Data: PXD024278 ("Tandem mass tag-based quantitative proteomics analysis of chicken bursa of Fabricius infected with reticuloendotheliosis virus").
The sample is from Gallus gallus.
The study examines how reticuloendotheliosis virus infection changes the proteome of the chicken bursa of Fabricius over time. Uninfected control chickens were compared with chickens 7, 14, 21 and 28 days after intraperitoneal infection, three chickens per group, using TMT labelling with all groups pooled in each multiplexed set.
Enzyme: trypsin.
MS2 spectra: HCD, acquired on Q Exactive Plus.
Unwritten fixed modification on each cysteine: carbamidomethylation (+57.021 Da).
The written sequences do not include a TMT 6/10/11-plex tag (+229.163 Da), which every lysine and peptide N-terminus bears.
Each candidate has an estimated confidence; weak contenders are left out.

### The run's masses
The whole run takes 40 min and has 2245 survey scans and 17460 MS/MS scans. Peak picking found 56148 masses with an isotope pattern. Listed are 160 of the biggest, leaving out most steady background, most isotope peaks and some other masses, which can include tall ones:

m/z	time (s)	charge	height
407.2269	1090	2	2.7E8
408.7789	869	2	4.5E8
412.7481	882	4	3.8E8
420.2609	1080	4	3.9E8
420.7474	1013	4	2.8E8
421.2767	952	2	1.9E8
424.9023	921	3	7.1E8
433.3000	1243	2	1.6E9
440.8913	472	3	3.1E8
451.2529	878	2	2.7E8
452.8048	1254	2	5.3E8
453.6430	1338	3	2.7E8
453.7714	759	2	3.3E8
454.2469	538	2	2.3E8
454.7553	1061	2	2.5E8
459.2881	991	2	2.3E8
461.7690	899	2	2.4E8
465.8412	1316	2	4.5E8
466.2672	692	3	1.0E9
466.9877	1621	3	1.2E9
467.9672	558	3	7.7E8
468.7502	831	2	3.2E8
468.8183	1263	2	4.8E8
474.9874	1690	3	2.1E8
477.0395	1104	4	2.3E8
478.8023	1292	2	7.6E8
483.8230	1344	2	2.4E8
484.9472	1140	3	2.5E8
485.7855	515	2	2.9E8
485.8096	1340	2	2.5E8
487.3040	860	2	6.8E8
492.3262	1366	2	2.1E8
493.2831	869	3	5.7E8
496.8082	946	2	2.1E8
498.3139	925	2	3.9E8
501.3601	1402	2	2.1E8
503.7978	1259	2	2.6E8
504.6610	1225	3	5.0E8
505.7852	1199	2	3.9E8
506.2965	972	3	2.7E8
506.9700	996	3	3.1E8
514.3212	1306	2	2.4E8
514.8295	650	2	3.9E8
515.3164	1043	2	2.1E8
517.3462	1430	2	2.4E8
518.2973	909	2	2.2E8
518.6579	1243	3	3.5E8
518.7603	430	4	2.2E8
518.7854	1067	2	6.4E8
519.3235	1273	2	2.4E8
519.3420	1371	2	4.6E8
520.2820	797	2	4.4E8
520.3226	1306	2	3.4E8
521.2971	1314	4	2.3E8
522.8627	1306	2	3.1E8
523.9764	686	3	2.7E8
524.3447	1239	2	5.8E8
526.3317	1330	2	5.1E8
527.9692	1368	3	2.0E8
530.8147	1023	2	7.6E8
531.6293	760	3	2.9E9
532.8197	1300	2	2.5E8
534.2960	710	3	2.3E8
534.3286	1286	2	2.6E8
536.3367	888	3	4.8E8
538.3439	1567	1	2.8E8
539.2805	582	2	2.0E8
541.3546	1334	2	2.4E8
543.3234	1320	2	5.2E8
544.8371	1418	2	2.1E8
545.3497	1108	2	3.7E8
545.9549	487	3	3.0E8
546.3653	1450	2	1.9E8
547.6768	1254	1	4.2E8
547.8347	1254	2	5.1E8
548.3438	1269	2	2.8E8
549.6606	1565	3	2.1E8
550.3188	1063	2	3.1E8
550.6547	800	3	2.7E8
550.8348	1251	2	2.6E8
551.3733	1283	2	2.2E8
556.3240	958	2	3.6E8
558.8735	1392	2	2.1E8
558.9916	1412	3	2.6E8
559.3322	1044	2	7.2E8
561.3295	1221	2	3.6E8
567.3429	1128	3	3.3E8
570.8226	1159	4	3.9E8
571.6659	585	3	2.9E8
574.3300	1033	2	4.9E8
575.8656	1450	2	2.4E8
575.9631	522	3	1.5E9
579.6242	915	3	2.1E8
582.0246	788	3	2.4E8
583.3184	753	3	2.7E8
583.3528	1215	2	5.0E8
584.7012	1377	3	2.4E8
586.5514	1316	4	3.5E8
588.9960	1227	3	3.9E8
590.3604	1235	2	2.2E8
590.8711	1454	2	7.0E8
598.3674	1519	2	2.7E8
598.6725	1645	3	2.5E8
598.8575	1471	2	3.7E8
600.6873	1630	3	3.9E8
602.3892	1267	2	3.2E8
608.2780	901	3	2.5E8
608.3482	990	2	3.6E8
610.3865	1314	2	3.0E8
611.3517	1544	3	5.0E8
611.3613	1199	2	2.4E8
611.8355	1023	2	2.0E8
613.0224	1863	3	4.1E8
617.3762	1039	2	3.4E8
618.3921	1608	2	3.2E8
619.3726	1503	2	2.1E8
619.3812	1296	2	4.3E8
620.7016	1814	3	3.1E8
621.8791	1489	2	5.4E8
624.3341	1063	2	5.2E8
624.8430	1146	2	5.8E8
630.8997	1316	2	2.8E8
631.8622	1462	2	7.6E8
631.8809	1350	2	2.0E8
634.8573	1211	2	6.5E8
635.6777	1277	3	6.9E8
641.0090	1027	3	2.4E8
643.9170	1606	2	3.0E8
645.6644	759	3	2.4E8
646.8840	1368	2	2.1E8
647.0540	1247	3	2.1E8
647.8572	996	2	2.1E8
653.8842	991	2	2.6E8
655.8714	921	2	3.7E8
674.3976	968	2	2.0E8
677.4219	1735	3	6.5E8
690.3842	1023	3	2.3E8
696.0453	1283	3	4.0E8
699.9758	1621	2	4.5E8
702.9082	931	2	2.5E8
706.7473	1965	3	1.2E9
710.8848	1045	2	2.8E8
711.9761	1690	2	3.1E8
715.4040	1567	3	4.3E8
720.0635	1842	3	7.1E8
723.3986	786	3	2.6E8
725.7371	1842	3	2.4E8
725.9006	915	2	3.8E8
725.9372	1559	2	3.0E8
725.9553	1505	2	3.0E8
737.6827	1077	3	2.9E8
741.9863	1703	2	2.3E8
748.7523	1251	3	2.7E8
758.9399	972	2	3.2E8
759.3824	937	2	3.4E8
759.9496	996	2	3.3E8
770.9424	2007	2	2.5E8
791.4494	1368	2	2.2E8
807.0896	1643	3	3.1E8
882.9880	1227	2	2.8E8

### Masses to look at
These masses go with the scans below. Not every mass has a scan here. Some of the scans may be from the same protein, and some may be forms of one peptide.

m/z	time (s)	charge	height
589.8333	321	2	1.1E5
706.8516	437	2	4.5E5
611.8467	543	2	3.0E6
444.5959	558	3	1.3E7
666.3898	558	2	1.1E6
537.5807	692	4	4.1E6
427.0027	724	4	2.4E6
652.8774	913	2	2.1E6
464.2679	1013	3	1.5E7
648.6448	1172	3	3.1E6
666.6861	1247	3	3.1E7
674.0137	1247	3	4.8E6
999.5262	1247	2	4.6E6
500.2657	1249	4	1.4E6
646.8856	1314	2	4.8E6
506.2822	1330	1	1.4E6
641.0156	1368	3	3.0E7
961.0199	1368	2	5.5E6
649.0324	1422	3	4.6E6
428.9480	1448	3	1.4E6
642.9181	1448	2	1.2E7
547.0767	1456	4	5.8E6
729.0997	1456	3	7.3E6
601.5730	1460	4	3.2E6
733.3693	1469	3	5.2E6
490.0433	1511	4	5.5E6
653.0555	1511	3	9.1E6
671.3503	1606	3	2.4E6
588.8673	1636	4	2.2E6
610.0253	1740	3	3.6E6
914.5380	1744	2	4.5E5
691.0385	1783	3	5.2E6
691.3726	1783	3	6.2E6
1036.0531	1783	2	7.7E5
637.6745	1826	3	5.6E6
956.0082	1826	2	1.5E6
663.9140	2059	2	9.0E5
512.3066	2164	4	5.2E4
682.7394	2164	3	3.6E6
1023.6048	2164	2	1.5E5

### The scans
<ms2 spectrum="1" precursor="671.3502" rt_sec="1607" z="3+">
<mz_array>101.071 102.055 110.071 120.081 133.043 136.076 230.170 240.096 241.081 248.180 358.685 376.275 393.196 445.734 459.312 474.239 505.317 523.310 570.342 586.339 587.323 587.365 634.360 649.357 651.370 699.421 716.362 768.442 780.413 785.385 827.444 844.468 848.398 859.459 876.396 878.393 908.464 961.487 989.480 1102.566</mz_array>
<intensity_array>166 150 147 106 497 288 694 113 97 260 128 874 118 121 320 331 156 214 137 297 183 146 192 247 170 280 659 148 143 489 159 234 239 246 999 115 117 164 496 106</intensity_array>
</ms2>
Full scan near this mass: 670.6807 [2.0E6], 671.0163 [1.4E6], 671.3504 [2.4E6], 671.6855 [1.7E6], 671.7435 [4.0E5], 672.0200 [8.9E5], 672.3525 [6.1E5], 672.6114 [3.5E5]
Likeliest peptide: LDGAICLYNEEEK, probability 0.85
Source protein: Uridine phosphorylase (UPP1, A0A8V0X899)
Fragment assignments: E immonium at 102.055 | C(cam) immonium at 133.043 | Y immonium at 136.076 | tag ion at 230.170 | y1 at 376.275 | y2 at 505.317 | b4 at 586.339 | y3 at 634.360 | b5 at 699.421 | b6 at 859.459

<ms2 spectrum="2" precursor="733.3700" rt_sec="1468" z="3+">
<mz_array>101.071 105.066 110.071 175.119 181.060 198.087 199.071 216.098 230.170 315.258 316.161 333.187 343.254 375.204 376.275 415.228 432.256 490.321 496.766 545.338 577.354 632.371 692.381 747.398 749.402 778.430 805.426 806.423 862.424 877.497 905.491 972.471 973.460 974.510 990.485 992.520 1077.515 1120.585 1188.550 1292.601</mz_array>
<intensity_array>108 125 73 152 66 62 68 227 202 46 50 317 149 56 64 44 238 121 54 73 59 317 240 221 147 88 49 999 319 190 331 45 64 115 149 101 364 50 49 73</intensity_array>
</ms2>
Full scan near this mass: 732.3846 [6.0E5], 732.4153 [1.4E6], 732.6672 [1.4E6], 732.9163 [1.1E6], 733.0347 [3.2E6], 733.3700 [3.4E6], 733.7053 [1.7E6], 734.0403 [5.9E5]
Likeliest peptide: LFSDGGVSQSQDDSIVGTR via the M+1 peak, probability 0.99
Source protein: Rap guanine nucleotide exchange factor 6 (RAPGEF6, A0A8V0YWD7)
Fragment assignments: Q immonium at 101.071 | y1 at 175.119 | internal SQ-H2O at 198.087 | internal SQ at 216.098 | tag ion at 230.170 | a1 at 315.258 | y3-NH3 at 316.161 | y3 at 333.187 | b1 at 343.254 | y4-NH3 at 415.228 | y4 at 432.256 | b2 at 490.321 | y5 at 545.338 | b3 at 577.354 | y6 at 632.371 | b4 at 692.381 | y7 at 747.398 | b5 at 749.402 | a6 at 778.430 | b6 at 806.423 | y8 at 862.424 | a7 at 877.497 | b7 at 905.491 | y9-H2O at 972.471 | y9-NH3 at 973.460 | b8-H2O at 974.510 | y9 at 990.485 | b8 at 992.520 | y10 at 1077.515 | b9 at 1120.585 | y11-NH3 at 1188.550 | y12 at 1292.601

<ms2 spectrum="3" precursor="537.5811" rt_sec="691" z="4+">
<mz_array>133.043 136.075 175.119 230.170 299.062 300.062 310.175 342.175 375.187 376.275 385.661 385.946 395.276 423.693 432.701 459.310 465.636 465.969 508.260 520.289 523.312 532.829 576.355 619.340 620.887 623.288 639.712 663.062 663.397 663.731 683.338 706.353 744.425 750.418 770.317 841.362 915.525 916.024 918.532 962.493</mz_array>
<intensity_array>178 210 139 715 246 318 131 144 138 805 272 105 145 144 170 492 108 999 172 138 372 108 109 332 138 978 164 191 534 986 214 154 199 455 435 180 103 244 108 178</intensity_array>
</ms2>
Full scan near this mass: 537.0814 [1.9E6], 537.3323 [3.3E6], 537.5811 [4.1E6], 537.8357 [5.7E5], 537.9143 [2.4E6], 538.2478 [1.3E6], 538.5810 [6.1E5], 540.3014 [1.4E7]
Likeliest peptide: AKPAKPDSSAEK via the M+2 peak, probability 0.95
Source protein: Microtubule associated protein 1S (MAP1S, A0A8V1AF10)
Fragment assignments: tag ion at 230.170 | y1 at 376.275 | b5³⁺ at 395.276 | b7³⁺ at 465.969 | p-NH3⁴⁺ at 532.829 | y3 at 576.355 | y10²⁺ at 744.425 | y5 at 750.418 | y7 at 962.493

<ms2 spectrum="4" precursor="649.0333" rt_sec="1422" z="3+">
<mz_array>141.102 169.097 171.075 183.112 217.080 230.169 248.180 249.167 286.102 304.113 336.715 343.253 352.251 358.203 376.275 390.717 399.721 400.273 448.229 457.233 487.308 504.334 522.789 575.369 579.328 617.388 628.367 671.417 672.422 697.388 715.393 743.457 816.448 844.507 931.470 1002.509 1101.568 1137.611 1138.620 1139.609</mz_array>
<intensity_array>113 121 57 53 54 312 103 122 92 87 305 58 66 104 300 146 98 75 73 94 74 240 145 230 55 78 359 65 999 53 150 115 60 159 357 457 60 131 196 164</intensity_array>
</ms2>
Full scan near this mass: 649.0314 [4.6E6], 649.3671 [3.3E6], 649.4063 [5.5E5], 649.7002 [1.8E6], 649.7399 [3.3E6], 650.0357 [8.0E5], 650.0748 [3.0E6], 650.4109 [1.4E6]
Likeliest peptide: LGPMSTDAVTAPAQK, probability 0.99
Source protein: Tenascin X B (TNXB, A5HUM6)
Fragment assignments: internal AP-CO at 141.102 | internal AP at 169.097 | internal TD at 217.080 | tag ion at 230.169 | internal STD-H2O at 286.102 | internal STD at 304.113 | y4²⁺ at 336.715 | b1 at 343.253 | y1 at 376.275 | b2 at 400.273 | y2-NH3 at 487.308 | y2 at 504.334 | y3 at 575.369 | b4 at 628.367 | y4 at 672.422 | b5-H2O at 697.388 | b5 at 715.393 | y5 at 743.457 | b6 at 816.448 | y6 at 844.507 | b7 at 931.470 | b8 at 1002.509 | b9 at 1101.568

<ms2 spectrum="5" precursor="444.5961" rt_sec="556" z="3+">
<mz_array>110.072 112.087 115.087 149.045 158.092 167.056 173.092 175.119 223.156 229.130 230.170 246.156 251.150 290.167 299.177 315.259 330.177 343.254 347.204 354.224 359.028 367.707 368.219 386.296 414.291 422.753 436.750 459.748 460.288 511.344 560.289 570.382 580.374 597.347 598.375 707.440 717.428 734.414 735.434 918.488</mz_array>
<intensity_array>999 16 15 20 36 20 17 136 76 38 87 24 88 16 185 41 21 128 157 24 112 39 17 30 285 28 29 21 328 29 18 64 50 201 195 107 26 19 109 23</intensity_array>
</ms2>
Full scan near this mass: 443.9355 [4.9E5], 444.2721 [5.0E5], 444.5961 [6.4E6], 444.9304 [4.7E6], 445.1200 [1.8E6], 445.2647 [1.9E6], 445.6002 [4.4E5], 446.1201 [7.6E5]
Likeliest peptide: LAPSHHLTAR, probability 0.99
Source protein: Dolichyl-diphosphooligosaccharide--protein glycosyltransferase subunit 2 (RCJMB04_2o15, Q5ZM80)
Fragment assignments: H immonium at 110.072 | R-NH3 immonium at 112.087 | y1-NH3 at 158.092 | internal TA at 173.092 | y1 at 175.119 | internal HL-CO at 223.156 | y2-NH3 at 229.130 | tag ion at 230.170 | y2 at 246.156 | internal HL at 251.150 | y5²⁺ at 299.177 | a1 at 315.259 | y3-NH3 at 330.177 | b1 at 343.254 | y3 at 347.204 | y6²⁺ at 367.707 | b5²⁺ at 368.219 | a2 at 386.296 | b2 at 414.291 | b6²⁺ at 436.750 | y8²⁺ at 459.748 | y4 at 460.288 | b3 at 511.344 | a4 at 570.382 | y5 at 597.347 | b4 at 598.375 | a5 at 707.440 | b5-H2O at 717.428 | b5 at 735.434 | y8 at 918.488

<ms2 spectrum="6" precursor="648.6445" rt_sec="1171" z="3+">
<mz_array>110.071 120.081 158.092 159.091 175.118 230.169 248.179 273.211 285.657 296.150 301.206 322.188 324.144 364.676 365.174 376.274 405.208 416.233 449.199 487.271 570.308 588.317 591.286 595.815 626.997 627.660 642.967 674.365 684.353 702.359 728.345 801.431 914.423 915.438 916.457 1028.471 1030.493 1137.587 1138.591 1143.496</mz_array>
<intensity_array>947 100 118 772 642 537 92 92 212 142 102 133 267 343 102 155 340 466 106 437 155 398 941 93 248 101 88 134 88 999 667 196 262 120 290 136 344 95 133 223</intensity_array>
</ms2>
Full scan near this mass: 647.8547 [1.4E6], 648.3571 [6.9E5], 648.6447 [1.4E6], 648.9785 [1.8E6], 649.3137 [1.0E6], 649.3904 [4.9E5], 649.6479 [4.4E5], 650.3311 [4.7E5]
Likeliest peptide: ADATNVN(deam)NWHWTER, probability 0.98
Source protein: Activator of 90 kDa heat shock protein ATPase homolog 1 (AHSA1, E1C123)
Fragment assignments: H immonium at 110.071 | y1-NH3 at 158.092 | W immonium at 159.091 | y1 at 175.118 | tag ion at 230.169 | a1 at 273.211 | y4²⁺ at 296.150 | b1 at 301.206 | internal WH at 324.144 | y5²⁺ at 364.676 | y3 at 405.208 | b2 at 416.233 | y6-NH3²⁺ at 449.199 | b3 at 487.271 | b4-H2O at 570.308 | b4 at 588.317 | y4 at 591.286 | p-NH3³⁺ at 642.967 | a5 at 674.365 | b5-H2O at 684.353 | b5 at 702.359 | y5 at 728.345 | b6 at 801.431 | y6 at 914.423 | b7 at 916.457 | y7 at 1028.471 | b8 at 1030.493 | y8 at 1143.496

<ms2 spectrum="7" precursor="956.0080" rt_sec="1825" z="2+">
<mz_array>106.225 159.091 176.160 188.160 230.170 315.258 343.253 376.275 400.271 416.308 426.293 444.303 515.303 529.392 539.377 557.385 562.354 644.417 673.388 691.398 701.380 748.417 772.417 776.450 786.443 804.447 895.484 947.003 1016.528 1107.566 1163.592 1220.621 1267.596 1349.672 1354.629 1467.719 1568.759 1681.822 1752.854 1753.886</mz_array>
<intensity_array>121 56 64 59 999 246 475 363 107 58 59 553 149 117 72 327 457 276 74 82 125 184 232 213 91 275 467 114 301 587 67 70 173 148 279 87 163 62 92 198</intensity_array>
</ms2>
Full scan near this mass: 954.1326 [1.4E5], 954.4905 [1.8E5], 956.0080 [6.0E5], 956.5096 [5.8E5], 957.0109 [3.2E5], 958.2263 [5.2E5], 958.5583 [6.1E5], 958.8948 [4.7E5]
Likeliest peptide: LTISCPDFGEWK, probability 0.99
Source protein: Microtubule associated protein 1S (MAP1S, A0A8V1AF10)
Fragment assignments: W immonium at 159.091 | tag ion at 230.170 | a1 at 315.258 | b1 at 343.253 | y1 at 376.275 | a2 at 416.308 | b2-H2O at 426.293 | b2 at 444.303 | a3 at 529.392 | b3-H2O at 539.377 | b3 at 557.385 | y2 at 562.354 | b4 at 644.417 | y3-H2O at 673.388 | y3 at 691.398 | y4 at 748.417 | a5 at 776.450 | b5-H2O at 786.443 | b5 at 804.447 | y5 at 895.484 | p-H2O²⁺ at 947.003 | b7 at 1016.528 | y7 at 1107.566 | b8 at 1163.592 | b9 at 1220.621 | y8 at 1267.596 | y9 at 1354.629 | y10 at 1467.719 | y11 at 1568.759

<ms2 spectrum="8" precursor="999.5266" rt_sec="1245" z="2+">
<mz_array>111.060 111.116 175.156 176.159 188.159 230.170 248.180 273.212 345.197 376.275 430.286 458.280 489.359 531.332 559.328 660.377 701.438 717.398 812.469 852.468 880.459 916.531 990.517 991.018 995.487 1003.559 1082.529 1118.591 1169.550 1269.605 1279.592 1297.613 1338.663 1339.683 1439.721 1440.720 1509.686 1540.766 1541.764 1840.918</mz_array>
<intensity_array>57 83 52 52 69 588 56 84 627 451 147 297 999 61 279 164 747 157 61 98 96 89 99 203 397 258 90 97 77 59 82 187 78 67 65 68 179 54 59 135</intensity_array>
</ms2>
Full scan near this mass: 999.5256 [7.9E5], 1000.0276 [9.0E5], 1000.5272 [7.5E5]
Likeliest peptide: DLTTGYDSSQPDLK, probability 0.99
Source protein: Phosphoglucomutase-2 (RCJMB04_33e1, Q5ZHU2)
Fragment assignments: tag ion at 230.170 | b1 at 345.197 | y1 at 376.275 | a2 at 430.286 | b2 at 458.280 | y2 at 489.359 | a3 at 531.332 | b3 at 559.328 | b4 at 660.377 | y4 at 701.438 | b5 at 717.398 | y5-NH3 at 812.469 | a6 at 852.468 | b6 at 880.459 | y6 at 916.531 | p-H2O²⁺ at 990.517 | p-NH3²⁺ at 991.018 | b7 at 995.487 | y7 at 1003.559 | y8 at 1118.591 | b9 at 1169.550 | b10-H2O at 1279.592 | b10 at 1297.613 | y10 at 1338.663 | y11 at 1439.721 | y11 isotope at 1440.720 | b12 at 1509.686 | y12 at 1540.766 | y12 isotope at 1541.764

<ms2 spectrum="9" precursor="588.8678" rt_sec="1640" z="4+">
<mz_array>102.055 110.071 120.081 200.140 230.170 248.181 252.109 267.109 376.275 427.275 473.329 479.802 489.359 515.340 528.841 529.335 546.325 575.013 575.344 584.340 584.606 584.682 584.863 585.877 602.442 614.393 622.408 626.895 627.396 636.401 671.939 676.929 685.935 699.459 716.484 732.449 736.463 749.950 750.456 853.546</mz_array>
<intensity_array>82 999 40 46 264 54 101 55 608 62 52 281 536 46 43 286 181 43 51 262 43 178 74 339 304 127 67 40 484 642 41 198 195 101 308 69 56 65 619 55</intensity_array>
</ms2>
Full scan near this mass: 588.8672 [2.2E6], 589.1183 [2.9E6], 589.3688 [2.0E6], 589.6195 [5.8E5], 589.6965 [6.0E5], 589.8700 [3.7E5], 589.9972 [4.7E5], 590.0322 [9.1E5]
Likeliest peptide: EKLEVLTVEHNLLK, probability 0.99
Source protein: Toll like receptor 21 (TLR21, A0A8V0ZKW5)
Fragment assignments: E immonium at 102.055 | H immonium at 110.071 | tag ion at 230.170 | internal HN at 252.109 | internal EH at 267.109 | y1 at 376.275 | y5²⁺ at 427.275 | b4²⁺ at 479.802 | y2 at 489.359 | b5²⁺ at 529.335 | b10³⁺ at 546.325 | b11³⁺ at 584.340 | p-NH3⁴⁺ at 584.606 | b6²⁺ at 585.877 | y3 at 602.442 | b7-H2O²⁺ at 627.396 | b7²⁺ at 636.401 | b8-H2O²⁺ at 676.929 | b8²⁺ at 685.935 | y4-NH3 at 699.459 | b9²⁺ at 750.456 | y5 at 853.546

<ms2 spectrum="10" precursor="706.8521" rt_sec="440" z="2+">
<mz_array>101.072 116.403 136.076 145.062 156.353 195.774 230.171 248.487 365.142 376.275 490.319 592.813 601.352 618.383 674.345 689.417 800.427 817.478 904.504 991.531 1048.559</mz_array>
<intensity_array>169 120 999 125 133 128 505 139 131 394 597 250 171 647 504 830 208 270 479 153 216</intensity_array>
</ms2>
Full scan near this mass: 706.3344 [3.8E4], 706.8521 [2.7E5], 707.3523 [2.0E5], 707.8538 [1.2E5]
Likeliest peptide: none found

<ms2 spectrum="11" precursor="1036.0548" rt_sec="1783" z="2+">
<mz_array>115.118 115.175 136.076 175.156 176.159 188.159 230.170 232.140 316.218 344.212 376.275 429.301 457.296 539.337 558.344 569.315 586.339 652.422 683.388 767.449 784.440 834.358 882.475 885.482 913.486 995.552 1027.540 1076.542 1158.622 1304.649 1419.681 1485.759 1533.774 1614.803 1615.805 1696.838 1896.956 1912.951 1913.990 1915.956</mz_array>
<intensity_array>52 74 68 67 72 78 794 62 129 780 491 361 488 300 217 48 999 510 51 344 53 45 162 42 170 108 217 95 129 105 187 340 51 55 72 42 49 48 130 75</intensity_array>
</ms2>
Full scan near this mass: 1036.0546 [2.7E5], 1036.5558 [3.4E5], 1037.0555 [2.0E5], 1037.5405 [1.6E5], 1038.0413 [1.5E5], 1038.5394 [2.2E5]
Likeliest peptide: NIEPTEYIDDLYK, probability 0.99
Source protein: Rap guanine nucleotide exchange factor 6 (RAPGEF6, A0A8V0YWD7)
Fragment assignments: Y immonium at 136.076 | tag ion at 230.170 | a1 at 316.218 | b1 at 344.212 | y1 at 376.275 | a2 at 429.301 | b2 at 457.296 | y2 at 539.337 | a3 at 558.344 | b3-NH3 at 569.315 | b3 at 586.339 | y3 at 652.422 | b4 at 683.388 | y4 at 767.449 | b5 at 784.440 | y5 at 882.475 | a6 at 885.482 | b6 at 913.486 | y6 at 995.552 | p-NH3²⁺ at 1027.540 | b7 at 1076.542 | y7 at 1158.622 | b9 at 1304.649 | b10 at 1419.681 | y10 at 1485.759 | y11 at 1614.803 | y11 isotope at 1615.805

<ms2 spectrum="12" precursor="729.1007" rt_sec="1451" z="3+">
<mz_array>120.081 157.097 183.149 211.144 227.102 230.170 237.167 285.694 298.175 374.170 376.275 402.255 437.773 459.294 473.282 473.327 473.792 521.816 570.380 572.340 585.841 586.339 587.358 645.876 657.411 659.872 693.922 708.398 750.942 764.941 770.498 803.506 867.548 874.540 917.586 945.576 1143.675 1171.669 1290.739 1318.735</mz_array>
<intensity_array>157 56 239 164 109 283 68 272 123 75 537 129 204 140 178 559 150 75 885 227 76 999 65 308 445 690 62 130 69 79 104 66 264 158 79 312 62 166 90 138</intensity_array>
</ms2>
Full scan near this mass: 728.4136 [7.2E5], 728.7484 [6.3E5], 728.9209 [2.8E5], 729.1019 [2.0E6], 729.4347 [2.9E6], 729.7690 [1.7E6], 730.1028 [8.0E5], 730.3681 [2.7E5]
Likeliest peptide: SKEAAPEFPLSPPK, probability 0.99
Source protein: Stathmin (STMN1, P31395)
Fragment assignments: F immonium at 120.081 | internal PL-CO at 183.149 | internal PL at 211.144 | internal PE at 227.102 | tag ion at 230.170 | y2²⁺ at 237.167 | y3²⁺ at 285.694 | internal PLS at 298.175 | internal PEF at 374.170 | y1 at 376.275 | b3²⁺ at 402.255 | b4²⁺ at 437.773 | y2 at 473.327 | b6²⁺ at 521.816 | y3 at 570.380 | b7²⁺ at 586.339 | y4 at 657.411 | b8²⁺ at 659.872 | b9²⁺ at 708.398 | b10²⁺ at 764.941 | y5 at 770.498 | b3 at 803.506 | y6 at 867.548 | b4 at 874.540 | a5 at 917.586 | b5 at 945.576 | a7 at 1143.675 | b7 at 1171.669 | a8 at 1290.739 | b8 at 1318.735

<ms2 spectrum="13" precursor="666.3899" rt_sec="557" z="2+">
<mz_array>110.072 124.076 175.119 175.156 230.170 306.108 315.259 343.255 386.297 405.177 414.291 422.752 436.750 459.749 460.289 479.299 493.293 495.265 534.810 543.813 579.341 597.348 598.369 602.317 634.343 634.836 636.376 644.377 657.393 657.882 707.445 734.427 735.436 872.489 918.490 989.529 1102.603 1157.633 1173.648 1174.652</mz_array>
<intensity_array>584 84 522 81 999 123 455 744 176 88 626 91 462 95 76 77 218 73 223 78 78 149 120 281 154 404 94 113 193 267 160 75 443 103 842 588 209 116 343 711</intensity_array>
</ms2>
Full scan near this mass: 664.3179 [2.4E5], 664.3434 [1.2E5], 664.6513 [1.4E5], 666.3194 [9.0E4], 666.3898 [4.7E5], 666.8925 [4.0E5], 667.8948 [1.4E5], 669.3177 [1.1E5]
Same neutral mass as scan 5, in a different charge state and at about the same time. Recurring here: that scan's b2, b5, b6²⁺, y1, y4, y5, y8 and y8²⁺.
Likeliest peptide: LAPSHHLTAR, probability 0.99
Source protein: Dolichyl-diphosphooligosaccharide--protein glycosyltransferase subunit 2 (RCJMB04_2o15, Q5ZM80)
Fragment assignments: H immonium at 110.072 | y1 at 175.119 | tag ion at 230.170 | a1 at 315.259 | b1 at 343.255 | a2 at 386.297 | b2 at 414.291 | b6²⁺ at 436.750 | y8²⁺ at 459.749 | y4 at 460.289 | b7²⁺ at 493.293 | y9²⁺ at 495.265 | b8-H2O²⁺ at 534.810 | b8²⁺ at 543.813 | b9²⁺ at 579.341 | y5 at 597.348 | p-H2O²⁺ at 657.393 | p-NH3²⁺ at 657.882 | a5 at 707.445 | b5 at 735.436 | b6 at 872.489 | y8 at 918.490 | y9 at 989.529

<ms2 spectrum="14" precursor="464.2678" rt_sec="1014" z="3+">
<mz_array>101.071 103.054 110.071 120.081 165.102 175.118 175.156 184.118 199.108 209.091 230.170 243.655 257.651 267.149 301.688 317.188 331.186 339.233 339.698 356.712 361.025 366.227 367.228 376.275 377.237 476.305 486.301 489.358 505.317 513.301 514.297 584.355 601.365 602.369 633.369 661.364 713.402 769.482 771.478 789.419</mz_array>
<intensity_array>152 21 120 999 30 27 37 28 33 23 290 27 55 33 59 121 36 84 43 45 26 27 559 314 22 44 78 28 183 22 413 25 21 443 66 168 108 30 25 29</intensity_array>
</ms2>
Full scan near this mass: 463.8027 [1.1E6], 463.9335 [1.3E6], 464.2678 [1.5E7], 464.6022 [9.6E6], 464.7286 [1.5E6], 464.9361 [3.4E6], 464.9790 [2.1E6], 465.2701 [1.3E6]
Likeliest peptide: HFFQPEK, probability 0.99
Source protein: Phosphoglucomutase-2 (RCJMB04_33e1, Q5ZHU2)
Fragment assignments: Q immonium at 101.071 | H immonium at 110.071 | F immonium at 120.081 | b1²⁺ at 184.118 | tag ion at 230.170 | b2²⁺ at 257.651 | y3²⁺ at 301.688 | b3²⁺ at 331.186 | a1 at 339.233 | y4-H2O²⁺ at 356.712 | b1 at 367.228 | y1 at 376.275 | a2 at 486.301 | y2 at 505.317 | b2 at 514.297 | y3-H2O at 584.355 | y3 at 602.369 | a3 at 633.369 | b3 at 661.364 | y4-NH3 at 713.402 | b4 at 789.419

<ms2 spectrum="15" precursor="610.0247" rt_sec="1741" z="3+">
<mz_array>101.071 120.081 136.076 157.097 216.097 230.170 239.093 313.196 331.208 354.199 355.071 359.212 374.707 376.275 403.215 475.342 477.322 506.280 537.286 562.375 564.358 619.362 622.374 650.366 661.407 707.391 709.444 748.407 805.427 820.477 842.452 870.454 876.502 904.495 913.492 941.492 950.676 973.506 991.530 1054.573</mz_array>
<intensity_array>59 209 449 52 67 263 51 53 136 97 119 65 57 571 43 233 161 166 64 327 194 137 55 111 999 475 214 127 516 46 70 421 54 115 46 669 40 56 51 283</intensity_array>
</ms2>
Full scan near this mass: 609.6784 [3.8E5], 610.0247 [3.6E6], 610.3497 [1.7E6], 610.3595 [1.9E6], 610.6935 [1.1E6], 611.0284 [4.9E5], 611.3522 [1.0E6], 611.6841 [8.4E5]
Likeliest peptide: SYGIGYALIPSTK, probability 0.99
Source protein: Rap guanine nucleotide exchange factor 6 (RAPGEF6, A0A8V0YWD7)
Fragment assignments: Y immonium at 136.076 | tag ion at 230.170 | y4²⁺ at 331.208 | y1 at 376.275 | y2 at 477.322 | b3 at 537.286 | y3 at 564.358 | a4 at 622.374 | b4 at 650.366 | y4 at 661.407 | b5 at 707.391 | b6 at 870.454 | a7 at 913.492 | b7 at 941.492 | b8 at 1054.573

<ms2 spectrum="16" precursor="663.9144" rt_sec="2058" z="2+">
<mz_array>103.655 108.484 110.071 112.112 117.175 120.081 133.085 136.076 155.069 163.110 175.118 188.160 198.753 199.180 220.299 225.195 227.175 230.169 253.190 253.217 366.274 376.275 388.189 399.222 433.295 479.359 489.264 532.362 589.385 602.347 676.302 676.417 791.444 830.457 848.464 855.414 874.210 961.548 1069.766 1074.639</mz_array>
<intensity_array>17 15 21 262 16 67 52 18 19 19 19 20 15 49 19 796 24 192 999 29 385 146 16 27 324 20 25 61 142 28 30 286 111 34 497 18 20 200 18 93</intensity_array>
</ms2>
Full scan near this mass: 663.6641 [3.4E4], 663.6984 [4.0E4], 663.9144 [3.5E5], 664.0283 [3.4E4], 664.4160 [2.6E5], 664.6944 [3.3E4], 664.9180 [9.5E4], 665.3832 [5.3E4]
Likeliest peptide: none found

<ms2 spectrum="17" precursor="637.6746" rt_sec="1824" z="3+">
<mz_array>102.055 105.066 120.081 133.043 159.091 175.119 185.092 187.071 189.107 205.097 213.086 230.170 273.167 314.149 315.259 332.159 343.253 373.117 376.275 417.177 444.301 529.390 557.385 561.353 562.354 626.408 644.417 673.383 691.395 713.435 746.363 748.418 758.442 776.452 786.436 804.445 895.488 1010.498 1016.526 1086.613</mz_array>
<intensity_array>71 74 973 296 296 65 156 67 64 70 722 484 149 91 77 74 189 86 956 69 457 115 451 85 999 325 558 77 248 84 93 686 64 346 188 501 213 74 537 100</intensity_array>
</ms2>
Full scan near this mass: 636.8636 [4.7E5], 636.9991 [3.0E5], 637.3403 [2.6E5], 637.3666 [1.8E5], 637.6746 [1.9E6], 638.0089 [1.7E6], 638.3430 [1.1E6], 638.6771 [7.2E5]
Same neutral mass as scan 7, in a different charge state and at about the same time. Shared peaks include scan 7's b4, b5, b7, y1, y2, y3, y4 and y5.
Likeliest peptide: LTISCPDFGEWK, probability 0.99
Source protein: Microtubule associated protein 1S (MAP1S, A0A8V1AF10)
Fragment assignments: E immonium at 102.055 | F immonium at 120.081 | C(cam) immonium at 133.043 | W immonium at 159.091 | internal PD-CO at 185.092 | internal GE at 187.071 | internal FG at 205.097 | internal PD at 213.086 | tag ion at 230.170 | y2-NH3²⁺ at 273.167 | a1 at 315.259 | b1 at 343.253 | internal CPD at 373.117 | y1 at 376.275 | internal PDFG at 417.177 | b2 at 444.301 | a3 at 529.390 | b3 at 557.385 | y2 at 562.354 | b4-H2O at 626.408 | b4 at 644.417 | y3-H2O at 673.383 | y3 at 691.395 | y4 at 748.418 | a5 at 776.452 | b5-H2O at 786.436 | b5 at 804.445 | y5 at 895.488 | b7 at 1016.526

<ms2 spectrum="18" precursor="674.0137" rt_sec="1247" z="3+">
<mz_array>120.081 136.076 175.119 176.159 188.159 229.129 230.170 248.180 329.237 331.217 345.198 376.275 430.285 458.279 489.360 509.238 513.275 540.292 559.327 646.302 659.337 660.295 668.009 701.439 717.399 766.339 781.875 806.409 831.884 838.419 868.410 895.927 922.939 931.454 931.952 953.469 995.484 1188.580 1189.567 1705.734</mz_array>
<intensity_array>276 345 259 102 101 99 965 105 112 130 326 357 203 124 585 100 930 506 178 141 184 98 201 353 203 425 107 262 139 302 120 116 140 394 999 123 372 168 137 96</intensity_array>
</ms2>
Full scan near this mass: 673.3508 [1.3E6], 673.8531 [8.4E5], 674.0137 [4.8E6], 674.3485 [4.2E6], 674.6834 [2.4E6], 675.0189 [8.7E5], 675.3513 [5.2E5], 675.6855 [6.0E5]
Likeliest peptide: no confident match

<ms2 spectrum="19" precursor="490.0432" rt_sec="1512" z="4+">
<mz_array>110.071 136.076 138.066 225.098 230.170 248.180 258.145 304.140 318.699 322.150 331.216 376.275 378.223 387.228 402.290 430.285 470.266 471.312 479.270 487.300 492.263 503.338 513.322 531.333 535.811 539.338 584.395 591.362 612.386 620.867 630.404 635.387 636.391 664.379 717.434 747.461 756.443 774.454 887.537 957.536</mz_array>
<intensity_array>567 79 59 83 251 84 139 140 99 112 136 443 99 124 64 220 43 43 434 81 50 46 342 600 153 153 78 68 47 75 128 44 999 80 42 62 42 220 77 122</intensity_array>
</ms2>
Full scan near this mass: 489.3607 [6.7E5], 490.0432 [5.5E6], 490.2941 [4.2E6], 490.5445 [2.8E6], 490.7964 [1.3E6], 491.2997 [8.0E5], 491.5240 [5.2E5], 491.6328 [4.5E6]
Likeliest peptide: TVTVSGLLPSHPYK, probability 0.99
Source protein: Tenascin X B (TNXB, A5HUM6)
Fragment assignments: H immonium at 110.071 | Y immonium at 136.076 | internal SH at 225.098 | tag ion at 230.170 | internal SGL at 258.145 | internal PSH-H2O at 304.140 | y3²⁺ at 318.699 | internal PSH at 322.150 | b1 at 331.216 | y1 at 376.275 | y4²⁺ at 387.228 | a2 at 402.290 | b2 at 430.285 | y6-H2O²⁺ at 470.266 | y6²⁺ at 479.270 | a3 at 503.338 | b3-H2O at 513.322 | b3 at 531.333 | y7²⁺ at 535.811 | y2 at 539.338 | b4-H2O at 612.386 | y9²⁺ at 620.867 | b4 at 630.404 | y3 at 636.391 | y10²⁺ at 664.379 | b5 at 717.434 | b6-H2O at 756.443 | b6 at 774.454 | b7 at 887.537 | y6 at 957.536

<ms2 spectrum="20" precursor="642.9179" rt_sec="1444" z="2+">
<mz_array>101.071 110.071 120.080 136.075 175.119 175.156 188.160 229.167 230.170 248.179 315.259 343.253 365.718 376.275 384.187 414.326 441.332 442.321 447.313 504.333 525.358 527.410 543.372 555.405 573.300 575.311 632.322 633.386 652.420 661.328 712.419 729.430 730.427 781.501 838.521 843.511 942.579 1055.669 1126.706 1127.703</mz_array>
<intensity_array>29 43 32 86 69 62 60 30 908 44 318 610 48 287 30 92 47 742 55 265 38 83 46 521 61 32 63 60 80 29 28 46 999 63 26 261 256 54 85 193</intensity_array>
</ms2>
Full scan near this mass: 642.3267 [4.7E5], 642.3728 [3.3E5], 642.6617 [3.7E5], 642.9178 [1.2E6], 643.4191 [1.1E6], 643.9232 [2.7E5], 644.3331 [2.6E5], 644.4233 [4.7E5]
Likeliest peptide: IVLPEGAK, probability 0.99
Source protein: Dolichyl-diphosphooligosaccharide--protein glycosyltransferase subunit 1 (A0A8V1AFT8)
Fragment assignments: tag ion at 230.170 | a1 at 315.259 | b1 at 343.253 | y5²⁺ at 365.718 | y1 at 376.275 | a2 at 414.326 | b2 at 442.321 | y2 at 447.313 | y3 at 504.333 | a3 at 527.410 | b3 at 555.405 | y5-H2O at 712.419 | y5 at 730.427 | b5 at 781.501 | b6 at 838.521 | y6 at 843.511 | y7 at 942.579

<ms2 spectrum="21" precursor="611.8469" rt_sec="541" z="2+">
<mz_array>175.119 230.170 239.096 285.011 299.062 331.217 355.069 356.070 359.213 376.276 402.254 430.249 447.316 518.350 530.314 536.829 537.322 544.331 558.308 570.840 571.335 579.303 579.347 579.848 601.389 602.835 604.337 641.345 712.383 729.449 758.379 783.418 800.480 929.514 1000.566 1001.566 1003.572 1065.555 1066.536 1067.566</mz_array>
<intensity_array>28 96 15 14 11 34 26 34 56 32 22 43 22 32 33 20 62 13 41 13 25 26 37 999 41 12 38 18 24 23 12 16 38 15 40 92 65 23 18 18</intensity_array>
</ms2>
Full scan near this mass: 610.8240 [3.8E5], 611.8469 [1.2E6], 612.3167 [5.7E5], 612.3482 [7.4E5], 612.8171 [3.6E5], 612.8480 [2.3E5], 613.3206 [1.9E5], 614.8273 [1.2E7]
Likeliest peptide: EAQM(ox)AAK, probability 0.99
Source protein: Stathmin (STMN1, P31395)
Fragment assignments: tag ion at 230.170 | a1 at 331.217 | b1 at 359.213 | y1 at 376.276 | a2 at 402.254 | b2 at 430.249 | y2 at 447.316 | y3 at 518.350 | a3 at 530.314 | b3 at 558.308 | p-CH4SO²⁺ at 579.848 | y4-CH4SO at 601.389 | b4-CH4SO at 641.345 | b5-CH4SO at 712.383 | y5-CH4SO at 729.449 | b6-CH4SO at 783.418 | y6-CH4SO at 800.480

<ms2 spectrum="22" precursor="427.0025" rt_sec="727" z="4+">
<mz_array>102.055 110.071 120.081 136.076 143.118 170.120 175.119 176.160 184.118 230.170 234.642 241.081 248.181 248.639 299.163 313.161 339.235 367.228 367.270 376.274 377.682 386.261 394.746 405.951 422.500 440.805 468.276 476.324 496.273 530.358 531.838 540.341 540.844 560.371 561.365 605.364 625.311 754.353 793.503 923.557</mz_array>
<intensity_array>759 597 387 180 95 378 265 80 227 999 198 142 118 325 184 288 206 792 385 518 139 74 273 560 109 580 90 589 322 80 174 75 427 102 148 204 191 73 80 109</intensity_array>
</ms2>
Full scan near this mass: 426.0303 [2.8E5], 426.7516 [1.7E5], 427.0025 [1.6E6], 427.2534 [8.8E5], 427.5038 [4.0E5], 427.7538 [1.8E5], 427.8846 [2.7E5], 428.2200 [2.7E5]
Likeliest peptide: HEEEAFKK, probability 0.99
Source protein: Mitochondrial ribosomal protein S34 (MRPS34, A0A8V0YY68)
Fragment assignments: E immonium at 102.055 | H immonium at 110.071 | F immonium at 120.081 | b1²⁺ at 184.118 | tag ion at 230.170 | b2²⁺ at 248.639 | b3²⁺ at 313.161 | a1 at 339.235 | b1 at 367.228 | y2²⁺ at 367.270 | y1 at 376.274 | b4²⁺ at 377.682 | p-H2O⁴⁺ at 422.500 | y3²⁺ at 440.805 | a2 at 468.276 | y4²⁺ at 476.324 | b2 at 496.273 | y5-H2O²⁺ at 531.838 | y5²⁺ at 540.844 | y6²⁺ at 605.364 | b3 at 625.311 | b4 at 754.353

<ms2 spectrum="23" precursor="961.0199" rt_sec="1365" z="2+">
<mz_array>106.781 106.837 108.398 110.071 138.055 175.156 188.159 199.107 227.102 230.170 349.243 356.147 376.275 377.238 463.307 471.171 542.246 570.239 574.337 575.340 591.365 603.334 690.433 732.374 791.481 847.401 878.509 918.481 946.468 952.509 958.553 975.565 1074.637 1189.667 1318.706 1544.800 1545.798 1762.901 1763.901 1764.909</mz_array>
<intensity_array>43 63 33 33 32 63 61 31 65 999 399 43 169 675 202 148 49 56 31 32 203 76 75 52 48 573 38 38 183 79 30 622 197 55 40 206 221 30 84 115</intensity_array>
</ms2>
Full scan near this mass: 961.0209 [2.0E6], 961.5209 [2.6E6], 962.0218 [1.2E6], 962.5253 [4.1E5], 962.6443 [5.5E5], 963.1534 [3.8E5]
Likeliest peptide: FPEEDVPSTVQSK, probability 0.99
Source protein: Dolichyl-diphosphooligosaccharide--protein glycosyltransferase subunit 2 (RCJMB04_2o15, Q5ZM80)
Fragment assignments: internal PE-CO at 199.107 | internal PE at 227.102 | tag ion at 230.170 | a1 at 349.243 | internal PEE at 356.147 | y1 at 376.275 | b1 at 377.238 | y2 at 463.307 | internal PEED at 471.171 | internal PEEDV at 570.239 | y3-NH3 at 574.337 | a3 at 575.340 | y3 at 591.365 | b3 at 603.334 | y4 at 690.433 | b4 at 732.374 | y5 at 791.481 | b5 at 847.401 | y6 at 878.509 | a6 at 918.481 | b6 at 946.468 | p-NH3²⁺ at 952.509 | y7 at 975.565 | y8 at 1074.637 | y9 at 1189.667 | y10 at 1318.706 | y12 at 1544.800 | y12 isotope at 1545.798

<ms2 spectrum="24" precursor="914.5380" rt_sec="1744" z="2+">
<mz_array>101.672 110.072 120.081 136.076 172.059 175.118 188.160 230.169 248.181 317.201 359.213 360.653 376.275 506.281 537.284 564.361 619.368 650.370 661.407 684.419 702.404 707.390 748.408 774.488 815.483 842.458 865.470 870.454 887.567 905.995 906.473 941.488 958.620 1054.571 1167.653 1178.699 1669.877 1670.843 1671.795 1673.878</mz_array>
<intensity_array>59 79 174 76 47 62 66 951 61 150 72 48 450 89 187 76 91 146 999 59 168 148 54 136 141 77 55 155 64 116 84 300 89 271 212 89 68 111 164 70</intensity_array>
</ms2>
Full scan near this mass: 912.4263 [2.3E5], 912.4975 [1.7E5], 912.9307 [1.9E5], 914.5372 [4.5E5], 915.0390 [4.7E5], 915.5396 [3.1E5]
Same neutral mass as scan 15, at another charge and at about the same time. The peaks in common include that scan's b4, b5, b6, b7, b8, y1, y3 and y4.
Likeliest peptide: SYGIGYALIPSTK, probability 0.99
Source protein: Rap guanine nucleotide exchange factor 6 (RAPGEF6, A0A8V0YWD7)
Fragment assignments: Y immonium at 136.076 | tag ion at 230.169 | b1 at 317.201 | y1 at 376.275 | b3 at 537.284 | y3 at 564.361 | b4 at 650.370 | y4 at 661.407 | b5 at 707.390 | y5 at 774.488 | a6 at 842.458 | b6 at 870.454 | y6 at 887.567 | b7 at 941.488 | y7 at 958.620 | b8 at 1054.571 | b9 at 1167.653 | y9 at 1178.699

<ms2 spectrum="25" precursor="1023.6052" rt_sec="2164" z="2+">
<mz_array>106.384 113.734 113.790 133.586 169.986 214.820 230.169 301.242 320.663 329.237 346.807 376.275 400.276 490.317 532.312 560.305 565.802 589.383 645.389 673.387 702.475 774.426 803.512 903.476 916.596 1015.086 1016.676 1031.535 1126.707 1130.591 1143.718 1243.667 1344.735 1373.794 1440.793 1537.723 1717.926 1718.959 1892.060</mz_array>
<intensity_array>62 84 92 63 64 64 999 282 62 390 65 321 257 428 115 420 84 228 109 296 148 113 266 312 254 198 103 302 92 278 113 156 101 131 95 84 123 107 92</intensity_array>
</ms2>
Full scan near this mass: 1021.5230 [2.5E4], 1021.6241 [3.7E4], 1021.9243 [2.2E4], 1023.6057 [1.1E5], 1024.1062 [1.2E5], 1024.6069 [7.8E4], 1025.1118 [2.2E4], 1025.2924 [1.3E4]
Likeliest peptide: VACITEQVLTLVNK, probability 0.99
Source protein: Dolichyl-diphosphooligosaccharide--protein glycosyltransferase subunit 1 (A0A8V1AFT8)
Fragment assignments: tag ion at 230.169 | a1 at 301.242 | b1 at 329.237 | y1 at 376.275 | b2 at 400.276 | y2 at 490.317 | a3 at 532.312 | b3 at 560.305 | y3 at 589.383 | a4 at 645.389 | b4 at 673.387 | y4 at 702.475 | b5 at 774.426 | y5 at 803.512 | b6 at 903.476 | y6 at 916.596 | p-NH3²⁺ at 1015.086 | b7 at 1031.535 | y8-NH3 at 1126.707 | b8 at 1130.591 | y8 at 1143.718 | b9 at 1243.667 | b10 at 1344.735 | y10 at 1373.794 | b11-NH3 at 1440.793

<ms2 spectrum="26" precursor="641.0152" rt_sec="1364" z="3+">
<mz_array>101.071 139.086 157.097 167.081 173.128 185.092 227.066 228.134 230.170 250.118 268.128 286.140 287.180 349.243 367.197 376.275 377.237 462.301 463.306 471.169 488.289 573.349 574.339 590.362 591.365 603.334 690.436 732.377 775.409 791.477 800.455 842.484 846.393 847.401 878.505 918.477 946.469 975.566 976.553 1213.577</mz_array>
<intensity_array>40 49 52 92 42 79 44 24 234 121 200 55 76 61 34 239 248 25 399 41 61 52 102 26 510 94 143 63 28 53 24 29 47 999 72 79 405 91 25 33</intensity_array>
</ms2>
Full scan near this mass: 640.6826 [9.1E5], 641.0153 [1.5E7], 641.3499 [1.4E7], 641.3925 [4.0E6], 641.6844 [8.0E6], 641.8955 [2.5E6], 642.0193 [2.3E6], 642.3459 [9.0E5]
Same neutral mass as scan 23, at another charge and at about the same time. Shared peaks include that scan's b6, y1, y2, y3, y4, y5, y6 and y7.
Likeliest peptide: FPEEDVPSTVQSK, probability 0.99
Source protein: Dolichyl-diphosphooligosaccharide--protein glycosyltransferase subunit 2 (RCJMB04_2o15, Q5ZM80)
Fragment assignments: Q immonium at 101.071 | internal PS-CO at 157.097 | internal PS-H2O at 167.081 | internal PS at 185.092 | internal VQ at 228.134 | tag ion at 230.170 | internal PST-H2O at 268.128 | internal PST at 286.140 | y3-H2O²⁺ at 287.180 | a1 at 349.243 | y1 at 376.275 | b1 at 377.237 | y2 at 463.306 | internal PEED at 471.169 | y7²⁺ at 488.289 | y3-H2O at 573.349 | y3-NH3 at 574.339 | y3 at 591.365 | b3 at 603.334 | y4 at 690.436 | b4 at 732.377 | y5 at 791.477 | b5 at 847.401 | y6 at 878.505 | a6 at 918.477 | b6 at 946.469 | y7 at 975.566

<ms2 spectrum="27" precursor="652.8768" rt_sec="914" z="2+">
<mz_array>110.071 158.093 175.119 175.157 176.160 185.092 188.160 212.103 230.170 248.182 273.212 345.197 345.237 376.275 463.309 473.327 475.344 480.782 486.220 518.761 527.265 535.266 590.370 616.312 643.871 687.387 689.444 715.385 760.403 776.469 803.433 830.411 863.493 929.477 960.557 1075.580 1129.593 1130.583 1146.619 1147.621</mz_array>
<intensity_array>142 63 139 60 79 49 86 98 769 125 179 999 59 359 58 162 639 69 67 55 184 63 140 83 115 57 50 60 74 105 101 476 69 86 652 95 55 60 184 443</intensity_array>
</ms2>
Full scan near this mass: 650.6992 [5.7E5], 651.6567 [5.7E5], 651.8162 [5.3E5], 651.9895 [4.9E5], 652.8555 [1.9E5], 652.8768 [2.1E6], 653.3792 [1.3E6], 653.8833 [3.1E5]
Likeliest peptide: DPSSVDVK, probability 0.99
Source protein: Tyrosine-protein phosphatase non-receptor type 1 (PTPN1, O13016)
Fragment assignments: internal PS at 185.092 | tag ion at 230.170 | b1 at 345.197 | y1 at 376.275 | y2 at 475.344 | y7²⁺ at 480.782 | internal PSSVD at 486.220 | y3 at 590.370 | b4 at 616.312 | p-H2O²⁺ at 643.871 | a5 at 687.387 | y4 at 689.444 | b5 at 715.385 | y5 at 776.469 | b6 at 830.411 | y6 at 863.493 | b7 at 929.477 | y7 at 960.557

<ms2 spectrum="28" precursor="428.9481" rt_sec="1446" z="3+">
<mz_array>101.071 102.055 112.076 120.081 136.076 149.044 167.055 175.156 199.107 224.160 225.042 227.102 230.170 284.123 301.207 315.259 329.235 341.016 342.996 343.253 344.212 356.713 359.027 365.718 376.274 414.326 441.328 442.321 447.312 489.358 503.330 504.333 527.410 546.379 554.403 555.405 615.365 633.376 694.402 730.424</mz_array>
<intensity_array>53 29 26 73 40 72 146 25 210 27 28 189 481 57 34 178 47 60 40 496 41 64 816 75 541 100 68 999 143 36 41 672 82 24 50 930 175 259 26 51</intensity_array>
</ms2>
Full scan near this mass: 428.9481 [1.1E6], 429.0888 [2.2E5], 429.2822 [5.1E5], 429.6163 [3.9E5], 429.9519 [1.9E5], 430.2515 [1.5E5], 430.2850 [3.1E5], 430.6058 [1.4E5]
Same neutral mass as scan 20, in a different charge state and at about the same time. The peaks in common include that scan's b1, b2, b3, y1, y2, y3, y5 and y5²⁺.
Likeliest peptide: IVLPEGAK, probability 0.99
Source protein: Dolichyl-diphosphooligosaccharide--protein glycosyltransferase subunit 1 (A0A8V1AFT8)
Fragment assignments: E immonium at 102.055 | internal PE-CO at 199.107 | y2²⁺ at 224.160 | internal PE at 227.102 | tag ion at 230.170 | internal PEG at 284.123 | a1 at 315.259 | b1 at 343.253 | y5-H2O²⁺ at 356.713 | y5²⁺ at 365.718 | y1 at 376.274 | a2 at 414.326 | b2 at 442.321 | y2 at 447.312 | y3 at 504.333 | a3 at 527.410 | b3 at 555.405 | y4-H2O at 615.365 | y4 at 633.376 | y5 at 730.424

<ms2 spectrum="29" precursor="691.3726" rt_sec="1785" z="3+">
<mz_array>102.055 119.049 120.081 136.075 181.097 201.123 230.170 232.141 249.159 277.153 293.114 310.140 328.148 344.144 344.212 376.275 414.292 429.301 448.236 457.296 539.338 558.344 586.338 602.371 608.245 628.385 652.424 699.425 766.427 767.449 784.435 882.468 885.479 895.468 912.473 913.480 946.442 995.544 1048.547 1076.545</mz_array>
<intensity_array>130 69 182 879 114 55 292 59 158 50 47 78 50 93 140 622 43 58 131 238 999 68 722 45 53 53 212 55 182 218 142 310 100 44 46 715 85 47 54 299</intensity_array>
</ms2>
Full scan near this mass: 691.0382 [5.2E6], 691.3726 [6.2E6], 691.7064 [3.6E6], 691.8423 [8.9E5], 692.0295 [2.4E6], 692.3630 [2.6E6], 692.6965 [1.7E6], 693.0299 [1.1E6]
Likeliest peptide: NIEPTEYIDDLYK via the M+1 peak, probability 0.99
Source protein: Rap guanine nucleotide exchange factor 6 (RAPGEF6, A0A8V0YWD7)
Fragment assignments: E immonium at 102.055 | Y immonium at 136.075 | tag ion at 230.170 | internal YI-CO at 249.159 | internal YI at 277.153 | internal EY at 293.114 | internal EPT-H2O at 310.140 | internal EPT at 328.148 | internal IDD at 344.144 | b1 at 344.212 | y1 at 376.275 | a2 at 429.301 | b2 at 457.296 | y2 at 539.338 | a3 at 558.344 | b3 at 586.338 | y3 at 652.424 | b5-H2O at 766.427 | y4 at 767.449 | b5 at 784.435 | y5 at 882.468 | a6 at 885.479 | b6-H2O at 895.468 | b6 at 913.480 | a7 at 1048.547 | b7 at 1076.545

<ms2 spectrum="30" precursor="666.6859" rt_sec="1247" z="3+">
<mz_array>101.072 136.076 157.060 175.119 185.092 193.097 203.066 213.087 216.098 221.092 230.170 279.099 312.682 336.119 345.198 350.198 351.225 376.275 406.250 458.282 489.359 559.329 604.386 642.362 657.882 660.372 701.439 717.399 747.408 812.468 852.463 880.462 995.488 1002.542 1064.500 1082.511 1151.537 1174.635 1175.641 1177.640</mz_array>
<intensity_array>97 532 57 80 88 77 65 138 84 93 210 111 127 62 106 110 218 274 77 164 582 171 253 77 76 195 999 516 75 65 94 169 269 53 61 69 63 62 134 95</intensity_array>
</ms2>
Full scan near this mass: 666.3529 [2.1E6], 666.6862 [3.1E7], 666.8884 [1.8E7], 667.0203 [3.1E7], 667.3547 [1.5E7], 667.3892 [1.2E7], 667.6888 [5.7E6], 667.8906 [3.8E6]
The same neutral mass as scan 8, in a different charge state and at about the same time. The peaks in common include that scan's b3, b4, b5, b6, b7, y1, y2 and y4.
Likeliest peptide: DLTTGYDSSQPDLK, probability 0.99
Source protein: Phosphoglucomutase-2 (RCJMB04_33e1, Q5ZHU2)
Fragment assignments: Q immonium at 101.072 | Y immonium at 136.076 | internal PD-CO at 185.092 | internal GY-CO at 193.097 | internal DS at 203.066 | internal PD at 213.087 | internal SQ at 216.098 | internal GY at 221.092 | tag ion at 230.170 | internal YD at 279.099 | internal GYD at 336.119 | b1 at 345.198 | y4²⁺ at 351.225 | y1 at 376.275 | y5-H2O²⁺ at 406.250 | b2 at 458.282 | y2 at 489.359 | b3 at 559.329 | y3 at 604.386 | b4-H2O at 642.362 | b4 at 660.372 | y4 at 701.439 | b5 at 717.399 | y5-NH3 at 812.468 | a6 at 852.463 | b6 at 880.462 | b7 at 995.488 | b8-H2O at 1064.500 | b8 at 1082.511 | b9-H2O at 1151.537

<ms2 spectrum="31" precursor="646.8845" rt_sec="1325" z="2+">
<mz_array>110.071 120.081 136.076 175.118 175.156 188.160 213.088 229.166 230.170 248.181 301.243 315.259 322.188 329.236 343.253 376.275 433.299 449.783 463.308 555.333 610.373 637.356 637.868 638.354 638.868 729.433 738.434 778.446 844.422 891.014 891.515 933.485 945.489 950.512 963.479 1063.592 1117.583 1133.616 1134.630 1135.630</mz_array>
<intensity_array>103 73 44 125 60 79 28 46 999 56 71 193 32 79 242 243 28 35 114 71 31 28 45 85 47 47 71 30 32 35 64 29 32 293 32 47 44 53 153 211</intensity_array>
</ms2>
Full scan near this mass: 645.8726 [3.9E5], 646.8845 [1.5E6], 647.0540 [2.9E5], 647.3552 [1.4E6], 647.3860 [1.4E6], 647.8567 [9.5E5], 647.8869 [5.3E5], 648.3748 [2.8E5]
Likeliest peptide: LPDQFSK, probability 0.95
Source protein: Rap guanine nucleotide exchange factor 6 (RAPGEF6, A0A8V0YWD7)
Fragment assignments: F immonium at 120.081 | tag ion at 230.170 | a1 at 315.259 | b1 at 343.253 | y1 at 376.275 | y2 at 463.308 | b3 at 555.333 | y3 at 610.373 | y4 at 738.434 | y6-NH3 at 933.485 | y6 at 950.512

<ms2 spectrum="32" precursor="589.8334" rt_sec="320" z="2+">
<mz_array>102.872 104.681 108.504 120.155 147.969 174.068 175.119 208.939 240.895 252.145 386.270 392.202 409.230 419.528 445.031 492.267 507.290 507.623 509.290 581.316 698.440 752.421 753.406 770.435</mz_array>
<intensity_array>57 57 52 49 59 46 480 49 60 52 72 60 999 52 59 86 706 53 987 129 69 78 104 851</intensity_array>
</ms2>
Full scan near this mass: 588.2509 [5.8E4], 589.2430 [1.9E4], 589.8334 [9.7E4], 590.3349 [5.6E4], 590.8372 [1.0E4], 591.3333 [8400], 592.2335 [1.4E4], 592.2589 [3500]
Likeliest peptide: RTPADPHR, probability 0.40
Source protein: EGF-containing fibulin-like extracellular matrix protein 1 (EFEMP1, A0A8V0Z8C5), if the peptide is right
Fragment assignments: y1 at 175.119 | b1 at 386.270 | y3-NH3 at 392.202 | y3 at 409.230 | p-NH3²⁺ at 581.316 | b5-H2O at 752.421 | b5-NH3 at 753.406 | b5 at 770.435

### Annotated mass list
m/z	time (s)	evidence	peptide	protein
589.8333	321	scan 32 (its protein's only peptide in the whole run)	RTPADPHR (only a guess)	EFEMP1, if the peptide is right (rests on one peptide)
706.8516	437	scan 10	unlabelled	-
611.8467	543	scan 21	EAQM(ox)AAK	STMN1
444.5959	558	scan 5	LAPSHHLTAR	Dolichyl-diphosphooligosaccharide--protein glycosyltransferase subunit 2 (Q5ZM80)
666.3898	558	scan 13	LAPSHHLTAR	Dolichyl-diphosphooligosaccharide--protein glycosyltransferase subunit 2 (Q5ZM80)
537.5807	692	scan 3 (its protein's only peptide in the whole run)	AKPAKPDSSAEK via the M+2 peak	MAP1S (rests on one peptide)
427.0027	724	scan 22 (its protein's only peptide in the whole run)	HEEEAFKK	MRPS34 (rests on one peptide)
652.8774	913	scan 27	DPSSVDVK	PTPN1
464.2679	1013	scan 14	HFFQPEK	Phosphoglucomutase-2 (Q5ZHU2)
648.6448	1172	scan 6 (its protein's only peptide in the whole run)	ADATNVN(deam)NWHWTER	AHSA1 (rests on one peptide)
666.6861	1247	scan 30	DLTTGYDSSQPDLK	Phosphoglucomutase-2 (Q5ZHU2)
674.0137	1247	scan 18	unlabelled	-
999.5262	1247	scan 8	DLTTGYDSSQPDLK	Phosphoglucomutase-2 (Q5ZHU2)
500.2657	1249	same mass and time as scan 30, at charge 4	DLTTGYDSSQPDLK	Phosphoglucomutase-2 (Q5ZHU2)
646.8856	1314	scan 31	LPDQFSK	RAPGEF6
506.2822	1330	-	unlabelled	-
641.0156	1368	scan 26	FPEEDVPSTVQSK	Dolichyl-diphosphooligosaccharide--protein glycosyltransferase subunit 2 (Q5ZM80)
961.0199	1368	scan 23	FPEEDVPSTVQSK	Dolichyl-diphosphooligosaccharide--protein glycosyltransferase subunit 2 (Q5ZM80)
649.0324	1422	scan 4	LGPMSTDAVTAPAQK	TNXB
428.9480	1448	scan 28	IVLPEGAK	Dolichyl-diphosphooligosaccharide--protein glycosyltransferase subunit 1 (A0A8V1AFT8)
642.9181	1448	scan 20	IVLPEGAK	Dolichyl-diphosphooligosaccharide--protein glycosyltransferase subunit 1 (A0A8V1AFT8)
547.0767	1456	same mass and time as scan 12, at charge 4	SKEAAPEFPLSPPK	STMN1
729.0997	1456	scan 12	SKEAAPEFPLSPPK	STMN1
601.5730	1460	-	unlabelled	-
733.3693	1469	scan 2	LFSDGGVSQSQDDSIVGTR via the M+1 peak	RAPGEF6
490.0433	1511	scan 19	TVTVSGLLPSHPYK	TNXB
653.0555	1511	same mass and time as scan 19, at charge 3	TVTVSGLLPSHPYK	TNXB
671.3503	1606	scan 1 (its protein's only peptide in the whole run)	LDGAICLYNEEEK	UPP1 (rests on one peptide)
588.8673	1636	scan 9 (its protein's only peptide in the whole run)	EKLEVLTVEHNLLK	TLR21 (rests on one peptide)
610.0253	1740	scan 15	SYGIGYALIPSTK	RAPGEF6
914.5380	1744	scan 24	SYGIGYALIPSTK	RAPGEF6
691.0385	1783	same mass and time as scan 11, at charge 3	NIEPTEYIDDLYK	RAPGEF6
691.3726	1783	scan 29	NIEPTEYIDDLYK via the M+1 peak	RAPGEF6
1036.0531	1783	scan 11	NIEPTEYIDDLYK	RAPGEF6
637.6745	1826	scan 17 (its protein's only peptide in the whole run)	LTISCPDFGEWK	MAP1S (rests on one peptide)
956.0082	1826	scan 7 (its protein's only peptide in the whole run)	LTISCPDFGEWK	MAP1S (rests on one peptide)
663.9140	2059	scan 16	unlabelled	-
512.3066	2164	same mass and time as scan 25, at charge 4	VACITEQVLTLVNK	Dolichyl-diphosphooligosaccharide--protein glycosyltransferase subunit 1 (A0A8V1AFT8)
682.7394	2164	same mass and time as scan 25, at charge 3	VACITEQVLTLVNK	Dolichyl-diphosphooligosaccharide--protein glycosyltransferase subunit 1 (A0A8V1AFT8)
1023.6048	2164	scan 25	VACITEQVLTLVNK	Dolichyl-diphosphooligosaccharide--protein glycosyltransferase subunit 1 (A0A8V1AFT8)

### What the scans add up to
- Scans 2, 11, 15, 24, 29 and 31: 4 peptides of Rap guanine nucleotide exchange factor 6 (RAPGEF6, A0A8V0YWD7). These scans cover residues 695-713, 819-825, 886-898 and 1298-1310 of its 1657 residues.
- Scans 3, 7 and 17: 2 peptides of Microtubule associated protein 1S (MAP1S, A0A8V1AF10). These scans cover residues 169-180 and 567-578 of its 1316 residues.
- Scans 4 and 19: 2 peptides of Tenascin X B (TNXB, A5HUM6). These scans cover residues 725-739 and 894-907 of its 2104 residues.
- Scans 5, 13, 23 and 26: 2 peptides of Dolichyl-diphosphooligosaccharide--protein glycosyltransferase subunit 2 (RCJMB04_2o15, Q5ZM80). These scans cover residues 24-33 and 506-518 of its 631 residues.
- Scans 8, 14 and 30: 2 peptides of Phosphoglucomutase-2 (RCJMB04_33e1, Q5ZHU2). These scans cover residues 517-530 and 595-601 of its 609 residues.
- Scans 12 and 21: 2 peptides of Stathmin (STMN1, P31395). These scans cover residues 28-41 and 113-119 of its 148 residues.
- Scans 20, 25 and 28: 2 peptides of Dolichyl-diphosphooligosaccharide--protein glycosyltransferase subunit 1 (A0A8V1AFT8). These scans cover residues 457-464 and 560-573 of its 692 residues.